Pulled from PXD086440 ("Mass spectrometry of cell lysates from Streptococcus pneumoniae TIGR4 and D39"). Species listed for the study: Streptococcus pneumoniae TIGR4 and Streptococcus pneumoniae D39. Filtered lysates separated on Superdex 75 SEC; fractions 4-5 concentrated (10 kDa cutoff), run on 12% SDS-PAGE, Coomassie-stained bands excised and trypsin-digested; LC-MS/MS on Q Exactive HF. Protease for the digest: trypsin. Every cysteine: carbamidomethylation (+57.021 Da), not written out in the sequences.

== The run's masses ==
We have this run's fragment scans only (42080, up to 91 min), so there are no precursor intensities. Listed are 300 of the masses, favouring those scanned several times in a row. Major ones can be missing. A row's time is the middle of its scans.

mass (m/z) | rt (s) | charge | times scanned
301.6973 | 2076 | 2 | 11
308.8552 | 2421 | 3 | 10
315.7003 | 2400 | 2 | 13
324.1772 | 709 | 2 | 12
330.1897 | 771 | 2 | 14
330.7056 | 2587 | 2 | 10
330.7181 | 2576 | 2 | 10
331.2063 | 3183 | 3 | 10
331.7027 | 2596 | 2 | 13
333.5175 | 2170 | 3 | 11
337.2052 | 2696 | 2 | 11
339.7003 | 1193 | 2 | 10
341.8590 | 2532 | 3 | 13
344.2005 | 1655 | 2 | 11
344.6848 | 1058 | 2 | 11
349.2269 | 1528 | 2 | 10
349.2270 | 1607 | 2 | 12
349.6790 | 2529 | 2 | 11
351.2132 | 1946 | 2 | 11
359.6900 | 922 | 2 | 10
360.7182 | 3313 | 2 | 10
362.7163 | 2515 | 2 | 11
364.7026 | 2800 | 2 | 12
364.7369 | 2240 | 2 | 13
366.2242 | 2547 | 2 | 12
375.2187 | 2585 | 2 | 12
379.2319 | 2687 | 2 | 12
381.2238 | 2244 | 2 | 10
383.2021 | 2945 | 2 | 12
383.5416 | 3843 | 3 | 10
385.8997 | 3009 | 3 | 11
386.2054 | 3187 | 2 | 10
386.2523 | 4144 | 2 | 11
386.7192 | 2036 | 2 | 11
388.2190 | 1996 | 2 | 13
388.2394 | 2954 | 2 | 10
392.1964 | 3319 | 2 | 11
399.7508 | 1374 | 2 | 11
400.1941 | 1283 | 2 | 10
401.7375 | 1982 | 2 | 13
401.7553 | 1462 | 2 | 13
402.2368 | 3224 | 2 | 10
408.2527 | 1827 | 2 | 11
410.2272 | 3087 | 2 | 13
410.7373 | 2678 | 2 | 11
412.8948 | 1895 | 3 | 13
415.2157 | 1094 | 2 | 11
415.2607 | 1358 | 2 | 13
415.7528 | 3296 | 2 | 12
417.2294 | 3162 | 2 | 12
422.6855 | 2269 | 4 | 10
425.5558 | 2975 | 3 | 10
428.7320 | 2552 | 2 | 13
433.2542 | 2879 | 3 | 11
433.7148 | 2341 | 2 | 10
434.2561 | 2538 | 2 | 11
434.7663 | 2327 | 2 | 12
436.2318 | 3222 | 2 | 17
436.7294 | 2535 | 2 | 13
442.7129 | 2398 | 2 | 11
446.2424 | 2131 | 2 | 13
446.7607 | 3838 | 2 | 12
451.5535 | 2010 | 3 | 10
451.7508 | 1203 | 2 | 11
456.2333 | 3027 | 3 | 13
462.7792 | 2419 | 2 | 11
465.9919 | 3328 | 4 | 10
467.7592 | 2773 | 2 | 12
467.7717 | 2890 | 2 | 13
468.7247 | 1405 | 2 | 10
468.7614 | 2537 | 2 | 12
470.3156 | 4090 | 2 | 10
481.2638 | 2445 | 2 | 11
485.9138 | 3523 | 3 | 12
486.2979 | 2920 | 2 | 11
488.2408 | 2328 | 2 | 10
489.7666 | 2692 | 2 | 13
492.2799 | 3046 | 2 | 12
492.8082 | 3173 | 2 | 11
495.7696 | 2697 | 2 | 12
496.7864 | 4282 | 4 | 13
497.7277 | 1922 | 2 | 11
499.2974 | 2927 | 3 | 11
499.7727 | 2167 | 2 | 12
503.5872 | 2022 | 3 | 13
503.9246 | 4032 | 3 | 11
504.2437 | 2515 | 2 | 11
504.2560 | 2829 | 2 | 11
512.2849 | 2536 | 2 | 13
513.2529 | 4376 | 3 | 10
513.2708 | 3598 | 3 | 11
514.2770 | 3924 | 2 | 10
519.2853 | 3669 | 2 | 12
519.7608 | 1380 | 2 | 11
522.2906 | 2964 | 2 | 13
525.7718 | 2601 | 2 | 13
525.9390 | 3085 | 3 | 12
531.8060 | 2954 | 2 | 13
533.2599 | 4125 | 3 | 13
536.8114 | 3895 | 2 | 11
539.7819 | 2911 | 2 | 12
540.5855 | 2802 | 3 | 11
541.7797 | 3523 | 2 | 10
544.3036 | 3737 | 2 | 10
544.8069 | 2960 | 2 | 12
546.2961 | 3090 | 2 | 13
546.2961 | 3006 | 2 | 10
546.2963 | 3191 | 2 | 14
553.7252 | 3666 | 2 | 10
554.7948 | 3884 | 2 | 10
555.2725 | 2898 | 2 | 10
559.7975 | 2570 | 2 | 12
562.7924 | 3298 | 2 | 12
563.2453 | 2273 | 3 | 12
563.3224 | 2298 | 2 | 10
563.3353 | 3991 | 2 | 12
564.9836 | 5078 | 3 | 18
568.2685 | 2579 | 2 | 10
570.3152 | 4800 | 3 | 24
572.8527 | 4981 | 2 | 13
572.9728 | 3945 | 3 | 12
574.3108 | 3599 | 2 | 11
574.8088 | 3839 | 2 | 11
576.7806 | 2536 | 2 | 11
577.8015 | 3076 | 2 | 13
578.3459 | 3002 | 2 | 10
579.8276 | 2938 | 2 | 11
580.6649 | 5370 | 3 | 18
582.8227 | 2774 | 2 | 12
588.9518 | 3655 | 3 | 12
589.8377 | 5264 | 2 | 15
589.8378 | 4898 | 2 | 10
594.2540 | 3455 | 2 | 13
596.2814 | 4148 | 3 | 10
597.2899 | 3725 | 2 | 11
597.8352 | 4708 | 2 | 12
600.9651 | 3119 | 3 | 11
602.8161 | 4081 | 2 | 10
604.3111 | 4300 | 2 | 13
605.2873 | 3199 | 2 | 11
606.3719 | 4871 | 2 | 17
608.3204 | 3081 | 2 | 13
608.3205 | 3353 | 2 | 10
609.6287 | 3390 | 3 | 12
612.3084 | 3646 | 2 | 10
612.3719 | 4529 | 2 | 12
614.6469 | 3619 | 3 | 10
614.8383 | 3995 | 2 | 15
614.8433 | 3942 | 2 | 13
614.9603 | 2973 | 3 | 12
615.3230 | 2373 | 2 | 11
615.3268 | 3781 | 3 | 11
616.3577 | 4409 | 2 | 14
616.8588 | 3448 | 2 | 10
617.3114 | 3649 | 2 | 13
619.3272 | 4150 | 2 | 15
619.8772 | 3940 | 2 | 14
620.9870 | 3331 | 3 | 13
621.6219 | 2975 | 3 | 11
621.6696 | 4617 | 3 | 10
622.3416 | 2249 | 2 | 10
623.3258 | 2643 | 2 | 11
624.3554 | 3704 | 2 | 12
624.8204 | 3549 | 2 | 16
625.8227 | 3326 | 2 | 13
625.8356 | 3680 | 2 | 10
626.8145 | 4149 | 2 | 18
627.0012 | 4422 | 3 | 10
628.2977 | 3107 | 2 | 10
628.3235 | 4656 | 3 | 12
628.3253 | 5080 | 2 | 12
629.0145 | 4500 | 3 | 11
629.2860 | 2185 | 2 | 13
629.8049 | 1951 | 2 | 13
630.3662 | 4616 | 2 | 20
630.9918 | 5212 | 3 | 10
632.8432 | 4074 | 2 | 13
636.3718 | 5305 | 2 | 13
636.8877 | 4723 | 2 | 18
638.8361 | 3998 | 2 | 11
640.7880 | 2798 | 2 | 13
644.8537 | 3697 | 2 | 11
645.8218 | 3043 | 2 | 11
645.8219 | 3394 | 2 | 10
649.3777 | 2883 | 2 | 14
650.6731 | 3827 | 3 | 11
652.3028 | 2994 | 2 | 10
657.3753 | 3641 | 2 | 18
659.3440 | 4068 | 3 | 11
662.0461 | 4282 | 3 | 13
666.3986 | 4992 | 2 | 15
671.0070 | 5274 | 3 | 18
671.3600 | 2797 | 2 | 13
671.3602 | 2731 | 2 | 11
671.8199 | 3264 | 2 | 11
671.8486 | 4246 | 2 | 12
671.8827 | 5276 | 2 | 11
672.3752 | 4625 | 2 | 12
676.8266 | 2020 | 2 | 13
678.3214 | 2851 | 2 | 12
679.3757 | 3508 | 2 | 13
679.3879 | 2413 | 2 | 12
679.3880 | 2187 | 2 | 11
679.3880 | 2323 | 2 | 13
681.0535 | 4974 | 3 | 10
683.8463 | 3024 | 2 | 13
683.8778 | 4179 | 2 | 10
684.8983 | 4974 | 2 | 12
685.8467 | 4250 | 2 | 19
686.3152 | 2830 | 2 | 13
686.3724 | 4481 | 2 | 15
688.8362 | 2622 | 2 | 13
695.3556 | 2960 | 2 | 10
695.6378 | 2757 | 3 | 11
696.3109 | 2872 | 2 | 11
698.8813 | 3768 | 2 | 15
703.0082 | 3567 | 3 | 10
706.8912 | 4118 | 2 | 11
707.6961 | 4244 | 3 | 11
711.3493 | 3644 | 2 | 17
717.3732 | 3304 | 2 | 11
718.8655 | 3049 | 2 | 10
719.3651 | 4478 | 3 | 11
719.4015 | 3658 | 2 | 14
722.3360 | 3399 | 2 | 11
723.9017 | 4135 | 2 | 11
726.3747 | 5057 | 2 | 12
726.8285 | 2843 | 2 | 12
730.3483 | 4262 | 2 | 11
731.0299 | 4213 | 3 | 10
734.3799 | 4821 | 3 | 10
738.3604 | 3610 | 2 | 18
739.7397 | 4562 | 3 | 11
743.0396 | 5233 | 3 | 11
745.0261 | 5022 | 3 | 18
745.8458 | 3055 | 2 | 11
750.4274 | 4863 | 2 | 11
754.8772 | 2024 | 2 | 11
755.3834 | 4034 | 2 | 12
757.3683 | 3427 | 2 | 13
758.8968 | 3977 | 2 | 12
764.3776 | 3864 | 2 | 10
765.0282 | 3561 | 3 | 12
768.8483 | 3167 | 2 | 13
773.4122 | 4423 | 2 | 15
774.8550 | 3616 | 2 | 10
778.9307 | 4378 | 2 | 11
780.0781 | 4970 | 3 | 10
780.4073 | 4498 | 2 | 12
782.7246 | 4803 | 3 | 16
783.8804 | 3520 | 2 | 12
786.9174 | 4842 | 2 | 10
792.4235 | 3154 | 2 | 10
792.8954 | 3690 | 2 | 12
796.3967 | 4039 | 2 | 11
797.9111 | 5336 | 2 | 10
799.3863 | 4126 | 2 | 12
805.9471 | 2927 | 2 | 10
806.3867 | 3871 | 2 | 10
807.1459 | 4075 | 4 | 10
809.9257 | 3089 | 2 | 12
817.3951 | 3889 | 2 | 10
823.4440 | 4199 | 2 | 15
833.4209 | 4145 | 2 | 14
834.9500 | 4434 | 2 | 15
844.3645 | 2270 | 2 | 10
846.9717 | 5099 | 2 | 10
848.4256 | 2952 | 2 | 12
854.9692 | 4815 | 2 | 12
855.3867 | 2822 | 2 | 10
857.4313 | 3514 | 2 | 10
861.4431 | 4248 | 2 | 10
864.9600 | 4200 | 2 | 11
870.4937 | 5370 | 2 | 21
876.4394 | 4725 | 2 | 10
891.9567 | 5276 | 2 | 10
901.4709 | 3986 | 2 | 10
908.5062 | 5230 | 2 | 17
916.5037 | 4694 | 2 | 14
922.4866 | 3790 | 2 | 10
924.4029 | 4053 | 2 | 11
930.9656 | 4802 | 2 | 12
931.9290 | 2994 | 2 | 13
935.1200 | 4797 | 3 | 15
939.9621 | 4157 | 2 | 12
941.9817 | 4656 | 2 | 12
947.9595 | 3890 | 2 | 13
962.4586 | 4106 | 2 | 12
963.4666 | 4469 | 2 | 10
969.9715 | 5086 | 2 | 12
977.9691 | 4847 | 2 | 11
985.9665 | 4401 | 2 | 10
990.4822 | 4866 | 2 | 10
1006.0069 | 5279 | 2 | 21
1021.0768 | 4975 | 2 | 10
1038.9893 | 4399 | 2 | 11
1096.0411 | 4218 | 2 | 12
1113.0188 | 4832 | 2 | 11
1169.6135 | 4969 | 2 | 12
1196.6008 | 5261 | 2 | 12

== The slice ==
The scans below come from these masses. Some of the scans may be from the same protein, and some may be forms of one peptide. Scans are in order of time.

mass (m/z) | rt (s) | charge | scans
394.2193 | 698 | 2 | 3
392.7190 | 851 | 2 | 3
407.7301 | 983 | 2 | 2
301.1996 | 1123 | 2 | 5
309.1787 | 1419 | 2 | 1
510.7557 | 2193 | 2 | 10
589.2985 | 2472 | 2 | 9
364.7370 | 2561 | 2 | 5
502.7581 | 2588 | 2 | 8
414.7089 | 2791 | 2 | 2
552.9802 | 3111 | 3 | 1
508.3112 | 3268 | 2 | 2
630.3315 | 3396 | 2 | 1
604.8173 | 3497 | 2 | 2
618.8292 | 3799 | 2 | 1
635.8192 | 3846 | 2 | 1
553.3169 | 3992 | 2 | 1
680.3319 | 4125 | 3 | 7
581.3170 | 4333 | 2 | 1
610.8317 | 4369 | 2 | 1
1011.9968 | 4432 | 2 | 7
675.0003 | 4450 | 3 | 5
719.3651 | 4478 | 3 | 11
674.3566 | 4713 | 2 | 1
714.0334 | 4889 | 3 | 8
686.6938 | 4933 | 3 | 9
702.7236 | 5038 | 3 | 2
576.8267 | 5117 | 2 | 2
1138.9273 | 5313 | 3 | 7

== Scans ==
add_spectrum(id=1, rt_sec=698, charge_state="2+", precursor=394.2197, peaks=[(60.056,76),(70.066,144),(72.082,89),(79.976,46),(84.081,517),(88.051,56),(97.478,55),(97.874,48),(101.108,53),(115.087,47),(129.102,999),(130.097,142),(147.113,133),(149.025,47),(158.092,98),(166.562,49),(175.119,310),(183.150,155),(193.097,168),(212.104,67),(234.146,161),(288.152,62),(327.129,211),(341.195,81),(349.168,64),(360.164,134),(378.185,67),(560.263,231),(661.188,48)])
Peptide call: KVPNDSK
Certainty: confident
Source protein: PTS system mannose-specific EIIAB component (manL, A0A0H2ZLY8)
Matched peaks: imm(P) = 70.07; imm(V) = 72.08; imm(K-NH3) = 84.08; a1 = 101.11; y1-H2O = 129.10; y1 = 147.11; y2 = 234.15; PND internal = 327.13; y3 = 349.17; y5 = 560.26

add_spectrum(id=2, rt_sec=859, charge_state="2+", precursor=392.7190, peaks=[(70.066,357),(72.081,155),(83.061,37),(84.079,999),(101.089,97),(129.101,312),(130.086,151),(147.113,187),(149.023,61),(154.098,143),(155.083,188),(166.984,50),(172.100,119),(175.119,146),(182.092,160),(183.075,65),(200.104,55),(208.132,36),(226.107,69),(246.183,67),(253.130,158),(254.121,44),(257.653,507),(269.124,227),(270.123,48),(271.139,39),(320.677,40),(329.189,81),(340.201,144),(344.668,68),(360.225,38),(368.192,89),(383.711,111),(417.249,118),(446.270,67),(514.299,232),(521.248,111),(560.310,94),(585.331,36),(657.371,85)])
Peptide call: QAAPGNVK
Certainty: confident
Source protein: PTS system mannose-specific EIIAB component (manL, A0A0H2ZLY8)
Matched peaks: imm(P) = 70.07; imm(V) = 72.08; y1-H2O = 129.10; y1-NH3 = 130.09; y1 = 147.11; PG internal = 155.08; b2-H2O = 182.09; b2-NH3 = 183.08; b2 = 200.10; y2 = 246.18; b3-H2O = 253.13; y5++ = 257.65; PGN internal = 269.12; b3 = 271.14; a4 = 340.20; y3 = 360.23; b4 = 368.19; precursor-H2O++ = 383.71; y4 = 417.25; y5 = 514.30; b6-H2O = 521.25; y6 = 585.33

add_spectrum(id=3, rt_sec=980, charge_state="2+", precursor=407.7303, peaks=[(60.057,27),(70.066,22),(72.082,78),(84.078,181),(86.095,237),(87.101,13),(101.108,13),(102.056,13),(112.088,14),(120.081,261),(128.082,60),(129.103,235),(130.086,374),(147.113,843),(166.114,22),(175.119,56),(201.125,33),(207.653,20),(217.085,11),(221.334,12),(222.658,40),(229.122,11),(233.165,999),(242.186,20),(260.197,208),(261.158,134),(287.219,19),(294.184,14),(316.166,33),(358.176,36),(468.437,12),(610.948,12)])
Peptide call: no confident match

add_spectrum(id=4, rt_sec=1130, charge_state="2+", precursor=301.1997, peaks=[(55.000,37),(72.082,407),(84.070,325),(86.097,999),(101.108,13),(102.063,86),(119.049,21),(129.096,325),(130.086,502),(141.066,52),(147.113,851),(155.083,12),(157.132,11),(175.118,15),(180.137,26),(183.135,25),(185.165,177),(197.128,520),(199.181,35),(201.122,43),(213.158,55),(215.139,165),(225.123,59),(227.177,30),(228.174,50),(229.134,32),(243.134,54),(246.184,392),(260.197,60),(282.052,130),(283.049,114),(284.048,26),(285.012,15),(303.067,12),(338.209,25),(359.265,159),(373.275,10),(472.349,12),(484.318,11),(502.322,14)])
Peptide call: unidentified

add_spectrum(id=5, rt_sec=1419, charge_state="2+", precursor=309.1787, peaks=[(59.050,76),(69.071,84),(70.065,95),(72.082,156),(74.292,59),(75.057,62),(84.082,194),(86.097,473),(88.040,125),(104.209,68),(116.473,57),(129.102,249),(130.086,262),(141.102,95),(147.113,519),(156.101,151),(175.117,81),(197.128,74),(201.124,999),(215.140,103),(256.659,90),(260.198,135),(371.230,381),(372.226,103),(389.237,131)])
Peptide call: none found

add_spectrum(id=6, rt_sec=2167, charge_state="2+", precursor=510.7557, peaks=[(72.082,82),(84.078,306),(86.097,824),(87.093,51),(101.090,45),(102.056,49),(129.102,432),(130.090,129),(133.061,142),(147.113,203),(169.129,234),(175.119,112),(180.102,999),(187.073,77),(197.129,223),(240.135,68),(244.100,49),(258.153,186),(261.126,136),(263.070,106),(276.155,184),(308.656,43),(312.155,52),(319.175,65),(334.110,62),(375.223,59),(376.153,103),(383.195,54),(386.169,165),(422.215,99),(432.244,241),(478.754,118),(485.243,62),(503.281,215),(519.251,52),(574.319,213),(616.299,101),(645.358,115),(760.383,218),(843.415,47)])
Peptide call: LM(ox)DAAAGVEK
Certainty: confident
Source protein: PTS system mannose-specific EIIAB component (manL, A0A0H2ZLY8)
Matched peaks: imm(V) = 72.08; imm(L/I) = 86.10; imm(E) = 102.06; y1-H2O = 129.10; y1 = 147.11; b2-CH4SO = 197.13; b2 = 261.13; y2 = 276.16; b3-CH4SO = 312.16; y3 = 375.22; b3 = 376.15; b4-CH4SO = 383.20; y4 = 432.24; precursor-CH4SO++ = 478.75; y5 = 503.28; y6 = 574.32; y7 = 645.36; y8 = 760.38; y9-CH4SO = 843.42

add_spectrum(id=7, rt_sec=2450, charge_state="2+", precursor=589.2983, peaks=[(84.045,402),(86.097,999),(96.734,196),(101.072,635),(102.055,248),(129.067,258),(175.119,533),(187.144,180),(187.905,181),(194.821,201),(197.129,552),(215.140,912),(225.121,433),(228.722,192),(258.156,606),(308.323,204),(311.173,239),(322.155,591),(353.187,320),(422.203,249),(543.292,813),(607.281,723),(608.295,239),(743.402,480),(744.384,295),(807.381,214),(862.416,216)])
Peptide call: unknown

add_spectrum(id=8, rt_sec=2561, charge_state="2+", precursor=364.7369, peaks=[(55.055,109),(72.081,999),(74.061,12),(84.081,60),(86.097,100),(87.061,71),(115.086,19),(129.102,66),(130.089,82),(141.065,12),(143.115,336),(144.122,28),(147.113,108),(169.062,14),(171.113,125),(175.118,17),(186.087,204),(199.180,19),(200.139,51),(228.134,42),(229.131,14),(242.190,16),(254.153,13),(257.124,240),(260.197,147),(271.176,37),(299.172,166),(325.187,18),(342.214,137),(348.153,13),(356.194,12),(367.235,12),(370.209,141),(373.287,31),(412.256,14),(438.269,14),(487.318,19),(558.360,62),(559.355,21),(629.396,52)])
Peptide call: VAANIIK
Certainty: confident
Source protein: PTS system mannose-specific EIIAB component (manL, A0A0H2ZLY8)
Matched peaks: imm(V) = 72.08; imm(K-NH3) = 84.08; imm(L/I) = 86.10; y1-H2O = 129.10; y1-NH3 = 130.09; y1 = 147.11; b2 = 171.11; AN internal = 186.09; NI-CO internal = 200.14; NI internal = 228.13; AAN internal = 257.12; y2 = 260.20; ANI internal = 299.17; b4 = 356.19; AANI internal = 370.21; ANII internal = 412.26; y4 = 487.32; y5 = 558.36; y6 = 629.40

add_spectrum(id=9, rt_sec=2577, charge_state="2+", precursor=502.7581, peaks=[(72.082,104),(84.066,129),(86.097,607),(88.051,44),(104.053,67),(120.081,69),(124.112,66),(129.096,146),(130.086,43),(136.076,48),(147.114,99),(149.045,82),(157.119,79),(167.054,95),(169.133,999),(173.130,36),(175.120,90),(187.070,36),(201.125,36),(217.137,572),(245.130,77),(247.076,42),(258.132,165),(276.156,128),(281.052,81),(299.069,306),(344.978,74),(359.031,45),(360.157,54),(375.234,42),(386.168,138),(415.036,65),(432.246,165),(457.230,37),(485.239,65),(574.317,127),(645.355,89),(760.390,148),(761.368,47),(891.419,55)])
Against scan 6, this peptide measures about 16.00 Da lighter. The peaks in common include that scan's y1, y2, y4, y6, y7 and y8. Moved by the same mass: scan 6's b2 to 245.13, b3 to 360.16.
Peptide call: LMDAAAGVEK
Certainty: confident
Source protein: PTS system mannose-specific EIIAB component (manL, A0A0H2ZLY8)
Matched peaks: imm(V) = 72.08; imm(L/I) = 86.10; imm(M) = 104.05; y1-NH3 = 130.09; y1 = 147.11; DA internal = 187.07; a2 = 217.14; b2 = 245.13; MD internal = 247.08; y2 = 276.16; b3 = 360.16; y4 = 432.25; y6 = 574.32; y7 = 645.36; y8 = 760.39; y9 = 891.42

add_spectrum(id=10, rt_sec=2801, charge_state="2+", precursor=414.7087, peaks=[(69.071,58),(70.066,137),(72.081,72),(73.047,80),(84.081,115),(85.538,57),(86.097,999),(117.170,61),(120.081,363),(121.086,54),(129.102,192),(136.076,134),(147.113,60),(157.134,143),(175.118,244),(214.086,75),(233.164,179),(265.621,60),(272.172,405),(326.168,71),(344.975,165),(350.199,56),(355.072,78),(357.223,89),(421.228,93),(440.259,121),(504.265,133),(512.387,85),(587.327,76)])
Peptide call: unassigned

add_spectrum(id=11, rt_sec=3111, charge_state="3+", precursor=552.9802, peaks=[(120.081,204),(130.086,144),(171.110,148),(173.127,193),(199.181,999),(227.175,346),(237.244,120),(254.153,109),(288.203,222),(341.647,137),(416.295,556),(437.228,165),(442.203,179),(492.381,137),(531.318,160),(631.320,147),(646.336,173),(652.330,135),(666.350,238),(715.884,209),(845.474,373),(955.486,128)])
Peptide call: IIVASDNVAKDDLRK
Certainty: fairly confident
Source protein: PTS system mannose-specific EIIAB component (manL, A0A0H2ZLY8)
Matched peaks: y1-NH3 = 130.09; VA internal = 171.11; a2 = 199.18; b2 = 227.18; y3 = 416.30; y4 = 531.32; y12++ = 666.35; y13++ = 715.88; y7 = 845.47

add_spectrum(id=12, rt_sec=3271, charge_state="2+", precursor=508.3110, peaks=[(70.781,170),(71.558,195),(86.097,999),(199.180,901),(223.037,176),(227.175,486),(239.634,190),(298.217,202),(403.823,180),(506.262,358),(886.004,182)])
Peptide call: LIAIVGTNSK
Certainty: fairly confident
Source protein: NADPH-dependent FMN reductase (SPD_1301, A0A0H2ZP54)
Matched peaks: imm(L/I) = 86.10; a2 = 199.18; b2 = 227.18; b3 = 298.22; y5 = 506.26

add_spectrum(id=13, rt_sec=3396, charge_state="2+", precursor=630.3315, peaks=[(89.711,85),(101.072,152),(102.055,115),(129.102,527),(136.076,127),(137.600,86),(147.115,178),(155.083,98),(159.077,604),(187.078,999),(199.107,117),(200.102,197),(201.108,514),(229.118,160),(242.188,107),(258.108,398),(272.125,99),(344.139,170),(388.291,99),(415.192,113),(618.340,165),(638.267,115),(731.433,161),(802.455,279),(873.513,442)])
Peptide call: none found

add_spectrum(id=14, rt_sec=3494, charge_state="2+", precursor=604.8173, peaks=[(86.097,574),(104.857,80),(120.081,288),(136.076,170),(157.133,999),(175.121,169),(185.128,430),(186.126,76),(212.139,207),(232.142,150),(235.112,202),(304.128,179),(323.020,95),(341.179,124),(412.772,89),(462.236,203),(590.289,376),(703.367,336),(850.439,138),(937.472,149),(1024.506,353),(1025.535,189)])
Peptide call: AISSFIQTEGR
Certainty: leaning
Competing matches: ALSSFIQTEGR (doubtful)
Source protein: Putative ABC transporter ATP-binding protein SP_0483 (SP_0483, Q97SA3) (or a close relative)
Matched peaks (first sequence): imm(L/I) = 86.10; imm(F) = 120.08; a2 = 157.13; y1 = 175.12; b2 = 185.13; y2 = 232.14; b4-H2O = 341.18; y4 = 462.24; y5 = 590.29; y6 = 703.37; y7 = 850.44; y8 = 937.47; y9 = 1024.51

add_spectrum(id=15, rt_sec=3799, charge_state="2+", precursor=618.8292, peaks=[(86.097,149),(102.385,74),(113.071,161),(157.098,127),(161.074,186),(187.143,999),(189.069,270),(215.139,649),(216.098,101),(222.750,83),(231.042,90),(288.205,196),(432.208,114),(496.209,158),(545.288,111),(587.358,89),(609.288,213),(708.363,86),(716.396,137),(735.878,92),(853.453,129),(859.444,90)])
Peptide call: TLVNTVLSM(ox)DK
Certainty: fairly confident
Source protein: PTS system mannose-specific EIIAB component (manL, A0A0H2ZLY8)
Matched peaks: imm(L/I) = 86.10; a2 = 187.14; b2 = 215.14; NT internal = 216.10; y4-CH4SO = 432.21; y4 = 496.21; y5 = 609.29; y6 = 708.36

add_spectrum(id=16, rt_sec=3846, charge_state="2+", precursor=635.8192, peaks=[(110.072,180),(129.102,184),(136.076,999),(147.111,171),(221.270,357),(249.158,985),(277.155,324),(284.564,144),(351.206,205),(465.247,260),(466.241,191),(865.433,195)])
Peptide call: LYEISAENFGK
Certainty: confident
Source protein: Alpha-monoglucosyldiacylglycerol synthase (spr0982, Q8CWR6)
Matched peaks: y1-H2O = 129.10; imm(Y) = 136.08; y1 = 147.11; a2 = 249.16; b2 = 277.16; y3 = 351.21; y4 = 465.25; y8 = 865.43

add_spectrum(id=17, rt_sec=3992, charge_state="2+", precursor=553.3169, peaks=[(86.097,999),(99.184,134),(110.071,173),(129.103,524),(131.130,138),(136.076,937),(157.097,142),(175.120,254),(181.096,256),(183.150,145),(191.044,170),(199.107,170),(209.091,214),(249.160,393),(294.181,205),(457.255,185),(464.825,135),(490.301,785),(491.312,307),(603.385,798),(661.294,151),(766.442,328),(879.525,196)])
Peptide call: EPLYLTTLR
Certainty: confident
Source protein: Putative ABC transporter ATP-binding protein SP_0483 (SP_0483, Q97SA3) (or a close relative)
Matched peaks: imm(L/I) = 86.10; imm(Y) = 136.08; y1 = 175.12; a2 = 199.11; b2-H2O = 209.09; y4 = 490.30; y5 = 603.39; y6 = 766.44; y7 = 879.53

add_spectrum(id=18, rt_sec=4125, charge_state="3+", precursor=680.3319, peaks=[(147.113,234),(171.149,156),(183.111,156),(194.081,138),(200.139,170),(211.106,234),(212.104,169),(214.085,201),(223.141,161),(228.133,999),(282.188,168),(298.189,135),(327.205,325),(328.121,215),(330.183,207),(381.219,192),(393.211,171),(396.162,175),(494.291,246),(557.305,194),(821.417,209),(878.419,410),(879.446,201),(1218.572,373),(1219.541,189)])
Peptide call: VQVVTFM(ox)PNEGPDDLYAK
Certainty: fairly confident
Source protein: PTS system mannose-specific EIIAB component (manL, A0A0H2ZLY8)
Matched peaks: y1 = 147.11; a2 = 200.14; b2-NH3 = 211.11; PN internal = 212.10; b2 = 228.13; b3 = 327.21; y3 = 381.22; y4 = 494.29; b7 = 821.42; y8 = 878.42; b11 = 1218.57

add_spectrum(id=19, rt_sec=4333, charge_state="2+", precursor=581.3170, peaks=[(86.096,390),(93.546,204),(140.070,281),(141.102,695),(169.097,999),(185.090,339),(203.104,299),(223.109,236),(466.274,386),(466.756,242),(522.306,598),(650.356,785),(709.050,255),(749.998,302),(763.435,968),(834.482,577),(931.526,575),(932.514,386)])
Peptide call: ETPALQSLFR
Certainty: confident
Source protein: Putative ABC transporter ATP-binding protein SP_0483 (SP_0483, Q97SA3)
Matched peaks: imm(L/I) = 86.10; PA-CO internal = 141.10; PA internal = 169.10; a2 = 203.10; y8++ = 466.27; y4 = 522.31; y5 = 650.36; y6 = 763.44; y7 = 834.48; y8 = 931.53

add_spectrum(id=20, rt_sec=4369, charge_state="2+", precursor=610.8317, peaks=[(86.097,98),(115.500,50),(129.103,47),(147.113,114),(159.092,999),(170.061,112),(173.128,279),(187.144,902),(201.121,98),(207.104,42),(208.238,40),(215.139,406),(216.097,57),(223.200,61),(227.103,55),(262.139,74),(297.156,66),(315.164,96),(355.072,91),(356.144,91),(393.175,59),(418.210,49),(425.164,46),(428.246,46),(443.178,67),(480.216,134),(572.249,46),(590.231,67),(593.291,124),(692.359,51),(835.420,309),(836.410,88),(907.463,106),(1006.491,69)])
Relative to scan 15, the neutral mass is about 16.00 Da lighter. Shared peaks include scan 15's b2. Moved by the same mass: scan 15's y4 to 480.22, y5 to 593.29, y6 to 692.36.
Peptide call: TLVNTVLSMDK
Certainty: confident
Source protein: PTS system mannose-specific EIIAB component (manL, A0A0H2ZLY8)
Matched peaks: imm(L/I) = 86.10; y1-H2O = 129.10; y1 = 147.11; a2 = 187.14; b2 = 215.14; NT internal = 216.10; y2 = 262.14; y5++ = 297.16; VNT internal = 315.16; y3 = 393.18; b4 = 428.25; y4 = 480.22; y5 = 593.29; y6 = 692.36; y8 = 907.46

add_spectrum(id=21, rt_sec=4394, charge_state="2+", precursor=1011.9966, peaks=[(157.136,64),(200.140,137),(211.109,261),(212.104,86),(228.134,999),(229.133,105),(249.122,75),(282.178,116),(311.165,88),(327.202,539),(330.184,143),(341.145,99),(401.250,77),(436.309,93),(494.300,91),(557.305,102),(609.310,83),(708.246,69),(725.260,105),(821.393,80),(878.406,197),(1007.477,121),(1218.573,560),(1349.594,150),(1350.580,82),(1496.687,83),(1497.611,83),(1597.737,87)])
Against scan 18, the neutral mass is about 16.00 Da lighter. Shared peaks include scan 18's b2, b3 and y4.
Peptide call: VQVVTFMPNEGPDDLYAK
Certainty: confident
Source protein: PTS system mannose-specific EIIAB component (manL, A0A0H2ZLY8)
Matched peaks: a2 = 200.14; b2-NH3 = 211.11; PN internal = 212.10; b2 = 228.13; b3 = 327.20; PNE internal = 341.15; y4 = 494.30; y7 = 821.39; y9 = 1007.48; y11 = 1218.57; y12 = 1349.59; y13 = 1496.69; y14 = 1597.74

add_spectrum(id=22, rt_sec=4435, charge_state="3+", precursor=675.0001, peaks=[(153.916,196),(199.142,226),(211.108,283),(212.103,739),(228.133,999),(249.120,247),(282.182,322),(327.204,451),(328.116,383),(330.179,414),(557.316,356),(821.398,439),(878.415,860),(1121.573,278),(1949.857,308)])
Same neutral mass as scan 21, in a different charge state. Shared peaks include scan 21's b2, b3 and y7.
Peptide call: VQVVTFMPNEGPDDLYAK
Certainty: tentative
Source protein: PTS system mannose-specific EIIAB component (manL, A0A0H2ZLY8), if the peptide is right
Matched peaks: VV internal = 199.14; b2-NH3 = 211.11; PN internal = 212.10; b2 = 228.13; b3 = 327.20; PDD internal = 328.12; y7 = 821.40; y8 = 878.42

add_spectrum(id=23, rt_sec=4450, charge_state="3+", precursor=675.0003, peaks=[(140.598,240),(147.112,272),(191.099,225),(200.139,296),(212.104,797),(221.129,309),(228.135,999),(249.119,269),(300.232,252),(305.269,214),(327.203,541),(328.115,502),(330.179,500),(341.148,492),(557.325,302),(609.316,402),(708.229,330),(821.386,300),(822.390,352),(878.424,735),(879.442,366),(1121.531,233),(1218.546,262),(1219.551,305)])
Same neutral mass as scan 21, in a different charge state. Recurring here: scan 21's b2, b3 and y11.
Peptide call: VQVVTFMPNEGPDDLYAK
Certainty: fairly confident
Source protein: PTS system mannose-specific EIIAB component (manL, A0A0H2ZLY8)
Matched peaks: y1 = 147.11; a2 = 200.14; b2 = 228.14; b3 = 327.20; PDD internal = 328.12; PNE internal = 341.15; y5 = 609.32; y8 = 878.42; y10 = 1121.53; y11 = 1218.55; y11 M+1 = 1219.55

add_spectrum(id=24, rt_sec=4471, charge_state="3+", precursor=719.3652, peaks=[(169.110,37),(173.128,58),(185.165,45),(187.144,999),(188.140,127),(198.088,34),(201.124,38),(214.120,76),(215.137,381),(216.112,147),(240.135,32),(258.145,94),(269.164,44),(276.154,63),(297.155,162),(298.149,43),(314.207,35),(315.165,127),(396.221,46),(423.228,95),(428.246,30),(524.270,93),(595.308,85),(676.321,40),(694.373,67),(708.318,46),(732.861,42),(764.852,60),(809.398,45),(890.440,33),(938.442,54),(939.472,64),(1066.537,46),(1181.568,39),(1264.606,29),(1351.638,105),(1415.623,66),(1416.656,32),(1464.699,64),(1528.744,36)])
Against scan 15, the neutral mass is about 919.43 Da heavier. Recurring here: that scan's b2. Moved by the same mass: that scan's y4 to 1415.62 (y12 here), y5 to 1528.74 (y13 here).
Peptide call: TLVNTVLSM(ox)DKEDVATFEK
Certainty: confident
Source protein: PTS system mannose-specific EIIAB component (manL, A0A0H2ZLY8)
Matched peaks: TV-CO internal = 173.13; a2 = 187.14; TV internal = 201.12; b2 = 215.14; y2-H2O = 258.15; y2 = 276.15; VNT-H2O internal = 297.16; b3 = 314.21; VNT internal = 315.17; y3 = 423.23; b4 = 428.25; y4 = 524.27; y5 = 595.31; y12-CH4SO++ = 676.32; y6 = 694.37; y12++ = 708.32; y13-CH4SO++ = 732.86; y13++ = 764.85; y7 = 809.40; y8 = 938.44; y9 = 1066.54; y10 = 1181.57; y11-CH4SO = 1264.61; y12-CH4SO = 1351.64; y12 = 1415.62; y13 = 1528.74

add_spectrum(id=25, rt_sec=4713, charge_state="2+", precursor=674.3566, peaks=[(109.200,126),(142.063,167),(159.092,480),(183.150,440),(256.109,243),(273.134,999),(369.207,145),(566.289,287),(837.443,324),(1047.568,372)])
Peptide call: NWPISALSFGQK
Certainty: fairly confident
Source protein: Putative ABC transporter ATP-binding protein SP_0483 (SP_0483, Q97SA3) (or a close relative)
Matched peaks: imm(W) = 159.09; a2 = 273.13; y5 = 566.29; y8 = 837.44; y10 = 1047.57

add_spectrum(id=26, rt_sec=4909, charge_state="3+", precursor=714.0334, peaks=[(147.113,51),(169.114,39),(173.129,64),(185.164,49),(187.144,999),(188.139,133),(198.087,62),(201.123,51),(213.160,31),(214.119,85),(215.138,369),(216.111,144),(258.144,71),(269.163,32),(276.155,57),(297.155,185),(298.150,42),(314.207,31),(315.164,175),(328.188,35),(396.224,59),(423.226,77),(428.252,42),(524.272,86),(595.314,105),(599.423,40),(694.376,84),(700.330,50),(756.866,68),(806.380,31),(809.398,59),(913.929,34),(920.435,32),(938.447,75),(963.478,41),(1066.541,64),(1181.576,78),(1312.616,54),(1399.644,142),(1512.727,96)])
Against scan 24, the neutral mass is about 16.00 Da lighter. Shared peaks include scan 24's y3, y4, y5, y6, y7, y8, y9 and y10. Shifted by that mass, divided by the ion's charge: that scan's y12 to 1399.64, y12++ to 700.33, y13 to 1512.73, y13++ to 756.87.
Peptide call: TLVNTVLSMDKEDVATFEK
Certainty: confident
Source protein: PTS system mannose-specific EIIAB component (manL, A0A0H2ZLY8)
Matched peaks: y1 = 147.11; TV-CO internal = 173.13; LV-CO internal = 185.16; a2 = 187.14; TV internal = 201.12; LV internal = 213.16; VN internal = 214.12; b2 = 215.14; y2-H2O = 258.14; y2 = 276.16; VNT-H2O internal = 297.16; b3 = 314.21; VNT internal = 315.16; y3 = 423.23; b4 = 428.25; y4 = 524.27; y5 = 595.31; y6 = 694.38; y12++ = 700.33; y13++ = 756.87; y7 = 809.40; y8-H2O = 920.44; y8 = 938.45; y17++ = 963.48; y9 = 1066.54; y10 = 1181.58; y11 = 1312.62; y12 = 1399.64; y13 = 1512.73

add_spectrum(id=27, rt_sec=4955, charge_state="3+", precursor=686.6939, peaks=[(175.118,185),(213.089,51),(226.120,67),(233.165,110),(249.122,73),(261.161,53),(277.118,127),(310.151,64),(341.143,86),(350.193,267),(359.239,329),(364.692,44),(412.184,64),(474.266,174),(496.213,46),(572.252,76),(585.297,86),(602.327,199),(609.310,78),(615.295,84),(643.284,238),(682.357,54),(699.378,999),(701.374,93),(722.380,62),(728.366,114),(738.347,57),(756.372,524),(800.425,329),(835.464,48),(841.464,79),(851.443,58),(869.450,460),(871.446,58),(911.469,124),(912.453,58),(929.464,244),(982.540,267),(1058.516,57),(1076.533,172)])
Peptide call: FGETHALILFETPQDALR
Certainty: confident
Source protein: PTS system mannose-specific EIIAB component (manL, A0A0H2ZLY8)
Matched peaks: y1 = 175.12; PQ internal = 226.12; LF-CO internal = 233.17; FE-CO internal = 249.12; LF internal = 261.16; FE internal = 277.12; THA internal = 310.15; PQD internal = 341.14; y6++ = 350.19; y3 = 359.24; PQDA internal = 412.18; y4 = 474.27; b5 = 572.25; y5-NH3 = 585.30; y5 = 602.33; b6 = 643.28; y6-NH3 = 682.36; y6 = 699.38; b7-H2O = 738.35; b7 = 756.37; y7 = 800.43; b8-H2O = 851.44; b8 = 869.45; y8-H2O = 911.47; y8-NH3 = 912.45; y8 = 929.46; b9 = 982.54; y9-H2O = 1058.52; y9 = 1076.53

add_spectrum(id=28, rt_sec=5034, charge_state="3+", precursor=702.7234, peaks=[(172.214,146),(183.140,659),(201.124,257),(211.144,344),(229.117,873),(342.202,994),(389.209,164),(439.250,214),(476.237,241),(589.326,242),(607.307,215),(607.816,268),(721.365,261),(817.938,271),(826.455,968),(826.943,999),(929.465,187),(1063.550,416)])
Peptide call: LDLLPLLDQRPQDLSGGQK
Certainty: fairly confident
Source protein: Putative ABC transporter ATP-binding protein SP_0483 (SP_0483, Q97SA3) (or a close relative)
Matched peaks: a2 = 201.12; LP internal = 211.14; b2 = 229.12; b3 = 342.20; y4 = 389.21; DLLP internal = 439.25; y5 = 476.24; y6 = 589.33; y11++ = 607.31; y13++ = 721.37; y15-NH3++ = 817.94; y15++ = 826.46; y9 = 929.47

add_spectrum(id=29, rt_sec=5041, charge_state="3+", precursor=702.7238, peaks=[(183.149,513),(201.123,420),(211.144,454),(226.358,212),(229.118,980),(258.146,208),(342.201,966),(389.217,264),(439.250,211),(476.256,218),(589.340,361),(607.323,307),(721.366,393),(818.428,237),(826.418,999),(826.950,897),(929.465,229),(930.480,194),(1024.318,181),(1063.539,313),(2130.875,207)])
The same precursor as scan 28 and at about the same time. Recurring here: scan 28's b2, b3, y4, y6, y9 and y13++.
Peptide call: LDLLPLLDQRPQDLSGGQK
Certainty: fairly confident
Source protein: Putative ABC transporter ATP-binding protein SP_0483 (SP_0483, Q97SA3) (or a close relative)
Matched peaks: LP-CO internal = 183.15; a2 = 201.12; LP internal = 211.14; b2 = 229.12; y2-NH3 = 258.15; b3 = 342.20; y4 = 389.22; y6 = 589.34; y11++ = 607.32; y13++ = 721.37; y9 = 929.47

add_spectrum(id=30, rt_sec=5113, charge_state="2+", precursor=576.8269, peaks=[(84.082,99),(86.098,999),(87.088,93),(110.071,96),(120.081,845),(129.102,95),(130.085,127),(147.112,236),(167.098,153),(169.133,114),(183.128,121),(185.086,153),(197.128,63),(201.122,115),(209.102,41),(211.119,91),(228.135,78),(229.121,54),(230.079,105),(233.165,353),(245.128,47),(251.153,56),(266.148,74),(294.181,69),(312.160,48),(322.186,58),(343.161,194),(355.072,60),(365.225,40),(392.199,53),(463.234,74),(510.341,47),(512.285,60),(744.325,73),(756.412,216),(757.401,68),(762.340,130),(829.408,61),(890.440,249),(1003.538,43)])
Peptide call: IPSVPFFAFK
Certainty: fairly confident
Source protein: Alpha-monoglucosyldiacylglycerol synthase (spr0982, Q8CWR6)
Matched peaks: imm(K-NH3) = 84.08; imm(L/I) = 86.10; imm(F) = 120.08; y1-H2O = 129.10; y1-NH3 = 130.09; y1 = 147.11; VP-CO internal = 169.13; VP internal = 197.13; PF internal = 245.13; y2 = 294.18; y3 = 365.23; PFF internal = 392.20; PFFA internal = 463.23; y4 = 512.29; y6 = 756.41

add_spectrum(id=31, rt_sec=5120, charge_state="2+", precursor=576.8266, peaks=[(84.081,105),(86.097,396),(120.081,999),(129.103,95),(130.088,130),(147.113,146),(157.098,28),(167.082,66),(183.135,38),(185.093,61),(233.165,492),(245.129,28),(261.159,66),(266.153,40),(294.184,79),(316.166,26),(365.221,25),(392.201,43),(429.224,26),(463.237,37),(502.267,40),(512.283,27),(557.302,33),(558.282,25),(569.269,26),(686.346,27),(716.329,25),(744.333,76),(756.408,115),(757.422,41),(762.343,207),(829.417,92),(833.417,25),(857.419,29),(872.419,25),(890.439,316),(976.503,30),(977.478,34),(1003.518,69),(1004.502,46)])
The same precursor as scan 30 and at about the same time. The peaks in common include scan 30's y1, y2, y3, y4 and y6.
Peptide call: IPSVPFFAFK
Certainty: confident
Source protein: Alpha-monoglucosyldiacylglycerol synthase (spr0982, Q8CWR6)
Matched peaks: imm(K-NH3) = 84.08; imm(L/I) = 86.10; imm(F) = 120.08; y1-H2O = 129.10; y1-NH3 = 130.09; y1 = 147.11; PS-CO internal = 157.10; PS-H2O internal = 167.08; PS internal = 185.09; PF internal = 245.13; y2 = 294.18; y3 = 365.22; y8-NH3++ = 463.24; y4 = 512.28; y6 = 756.41

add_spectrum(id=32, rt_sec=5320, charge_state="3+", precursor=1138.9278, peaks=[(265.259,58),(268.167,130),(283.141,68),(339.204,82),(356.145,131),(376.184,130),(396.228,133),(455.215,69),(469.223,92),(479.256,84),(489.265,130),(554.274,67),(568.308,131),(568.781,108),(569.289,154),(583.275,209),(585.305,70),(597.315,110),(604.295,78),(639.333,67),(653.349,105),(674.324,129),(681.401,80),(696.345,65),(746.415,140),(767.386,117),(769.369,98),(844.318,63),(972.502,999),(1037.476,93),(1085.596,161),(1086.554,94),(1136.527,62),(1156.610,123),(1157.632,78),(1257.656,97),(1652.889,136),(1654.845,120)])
Peptide call: ALPEELNPVEEVASAAAAPVAQTAIPEGTVIGDGK
Certainty: fairly confident
Source protein: PTS system mannose-specific EIIAB component (manL, A0A0H2ZLY8)
Matched peaks: APV internal = 268.17; AAPV internal = 339.20; PEE internal = 356.15; y4 = 376.18; PVEE internal = 455.22; y5 = 489.27; PVAQTA internal = 568.31; PEELN internal = 583.28; b6 = 653.35; y8 = 746.42; b7 = 767.39; y10 = 972.50; y11 = 1085.60; y12 = 1156.61; y13 = 1257.66; y17 = 1652.89

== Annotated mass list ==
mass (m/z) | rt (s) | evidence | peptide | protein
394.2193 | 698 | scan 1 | KVPNDSK | manL
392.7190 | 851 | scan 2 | QAAPGNVK | manL
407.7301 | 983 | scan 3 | no label | -
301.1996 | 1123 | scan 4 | no label | -
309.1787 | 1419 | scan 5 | no label | -
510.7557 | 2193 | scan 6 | LM(ox)DAAAGVEK | manL
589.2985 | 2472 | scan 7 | no label | -
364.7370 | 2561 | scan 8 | VAANIIK | manL
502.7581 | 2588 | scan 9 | LMDAAAGVEK | manL
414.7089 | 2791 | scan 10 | no label | -
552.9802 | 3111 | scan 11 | IIVASDNVAKDDLRK | manL
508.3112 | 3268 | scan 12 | LIAIVGTNSK | NADPH-dependent FMN reductase (A0A0H2ZP54)
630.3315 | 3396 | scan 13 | no label | -
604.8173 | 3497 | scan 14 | AISSFIQTEGR (I or L uncertain) | SP_0483 (or a close relative)
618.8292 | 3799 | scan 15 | TLVNTVLSM(ox)DK | manL
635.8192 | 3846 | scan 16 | LYEISAENFGK | spr0982
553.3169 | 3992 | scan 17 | EPLYLTTLR | SP_0483 (or a close relative)
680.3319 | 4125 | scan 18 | VQVVTFM(ox)PNEGPDDLYAK | manL
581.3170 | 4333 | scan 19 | ETPALQSLFR | SP_0483
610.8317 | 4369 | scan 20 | TLVNTVLSMDK | manL
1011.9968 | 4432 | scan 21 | VQVVTFMPNEGPDDLYAK | manL
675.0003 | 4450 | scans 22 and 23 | VQVVTFMPNEGPDDLYAK | manL
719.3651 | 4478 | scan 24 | TLVNTVLSM(ox)DKEDVATFEK | manL
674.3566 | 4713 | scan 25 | NWPISALSFGQK | SP_0483 (or a close relative)
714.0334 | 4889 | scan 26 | TLVNTVLSMDKEDVATFEK | manL
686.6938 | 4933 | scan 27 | FGETHALILFETPQDALR | manL
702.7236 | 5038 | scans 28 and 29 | LDLLPLLDQRPQDLSGGQK | SP_0483 (or a close relative)
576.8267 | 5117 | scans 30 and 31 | IPSVPFFAFK | spr0982
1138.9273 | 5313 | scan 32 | ALPEELNPVEEVASAAAAPVAQTAIPEGTVIGDGK | manL

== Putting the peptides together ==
- Scans 1, 2, 6, 8, 9, 11, 15, 18, 20, 21, 23, 24, 26, 27 and 32: 10 peptides of PTS system mannose-specific EIIAB component (manL, A0A0H2ZLY8). These scans cover residues 31-48, 108-124, 132-166, 196-210, 215-222, 240-257, 280-298 and 310-316 of its 329 residues. Scan 22 may belong here too.
- Scans 14, 17, 19, 25, 28 and 29: 5 peptides of Putative ABC transporter ATP-binding protein SP_0483 (SP_0483, Q97SA3). These scans cover residues 133-151, 247-255, 289-298, 341-351 and 423-434 of its 560 residues. 4 of the peptides could also come from a close relative.
- Scans 16, 30 and 31: 2 peptides of Alpha-monoglucosyldiacylglycerol synthase (spr0982, Q8CWR6). These scans cover residues 56-65 and 360-370 of its 441 residues.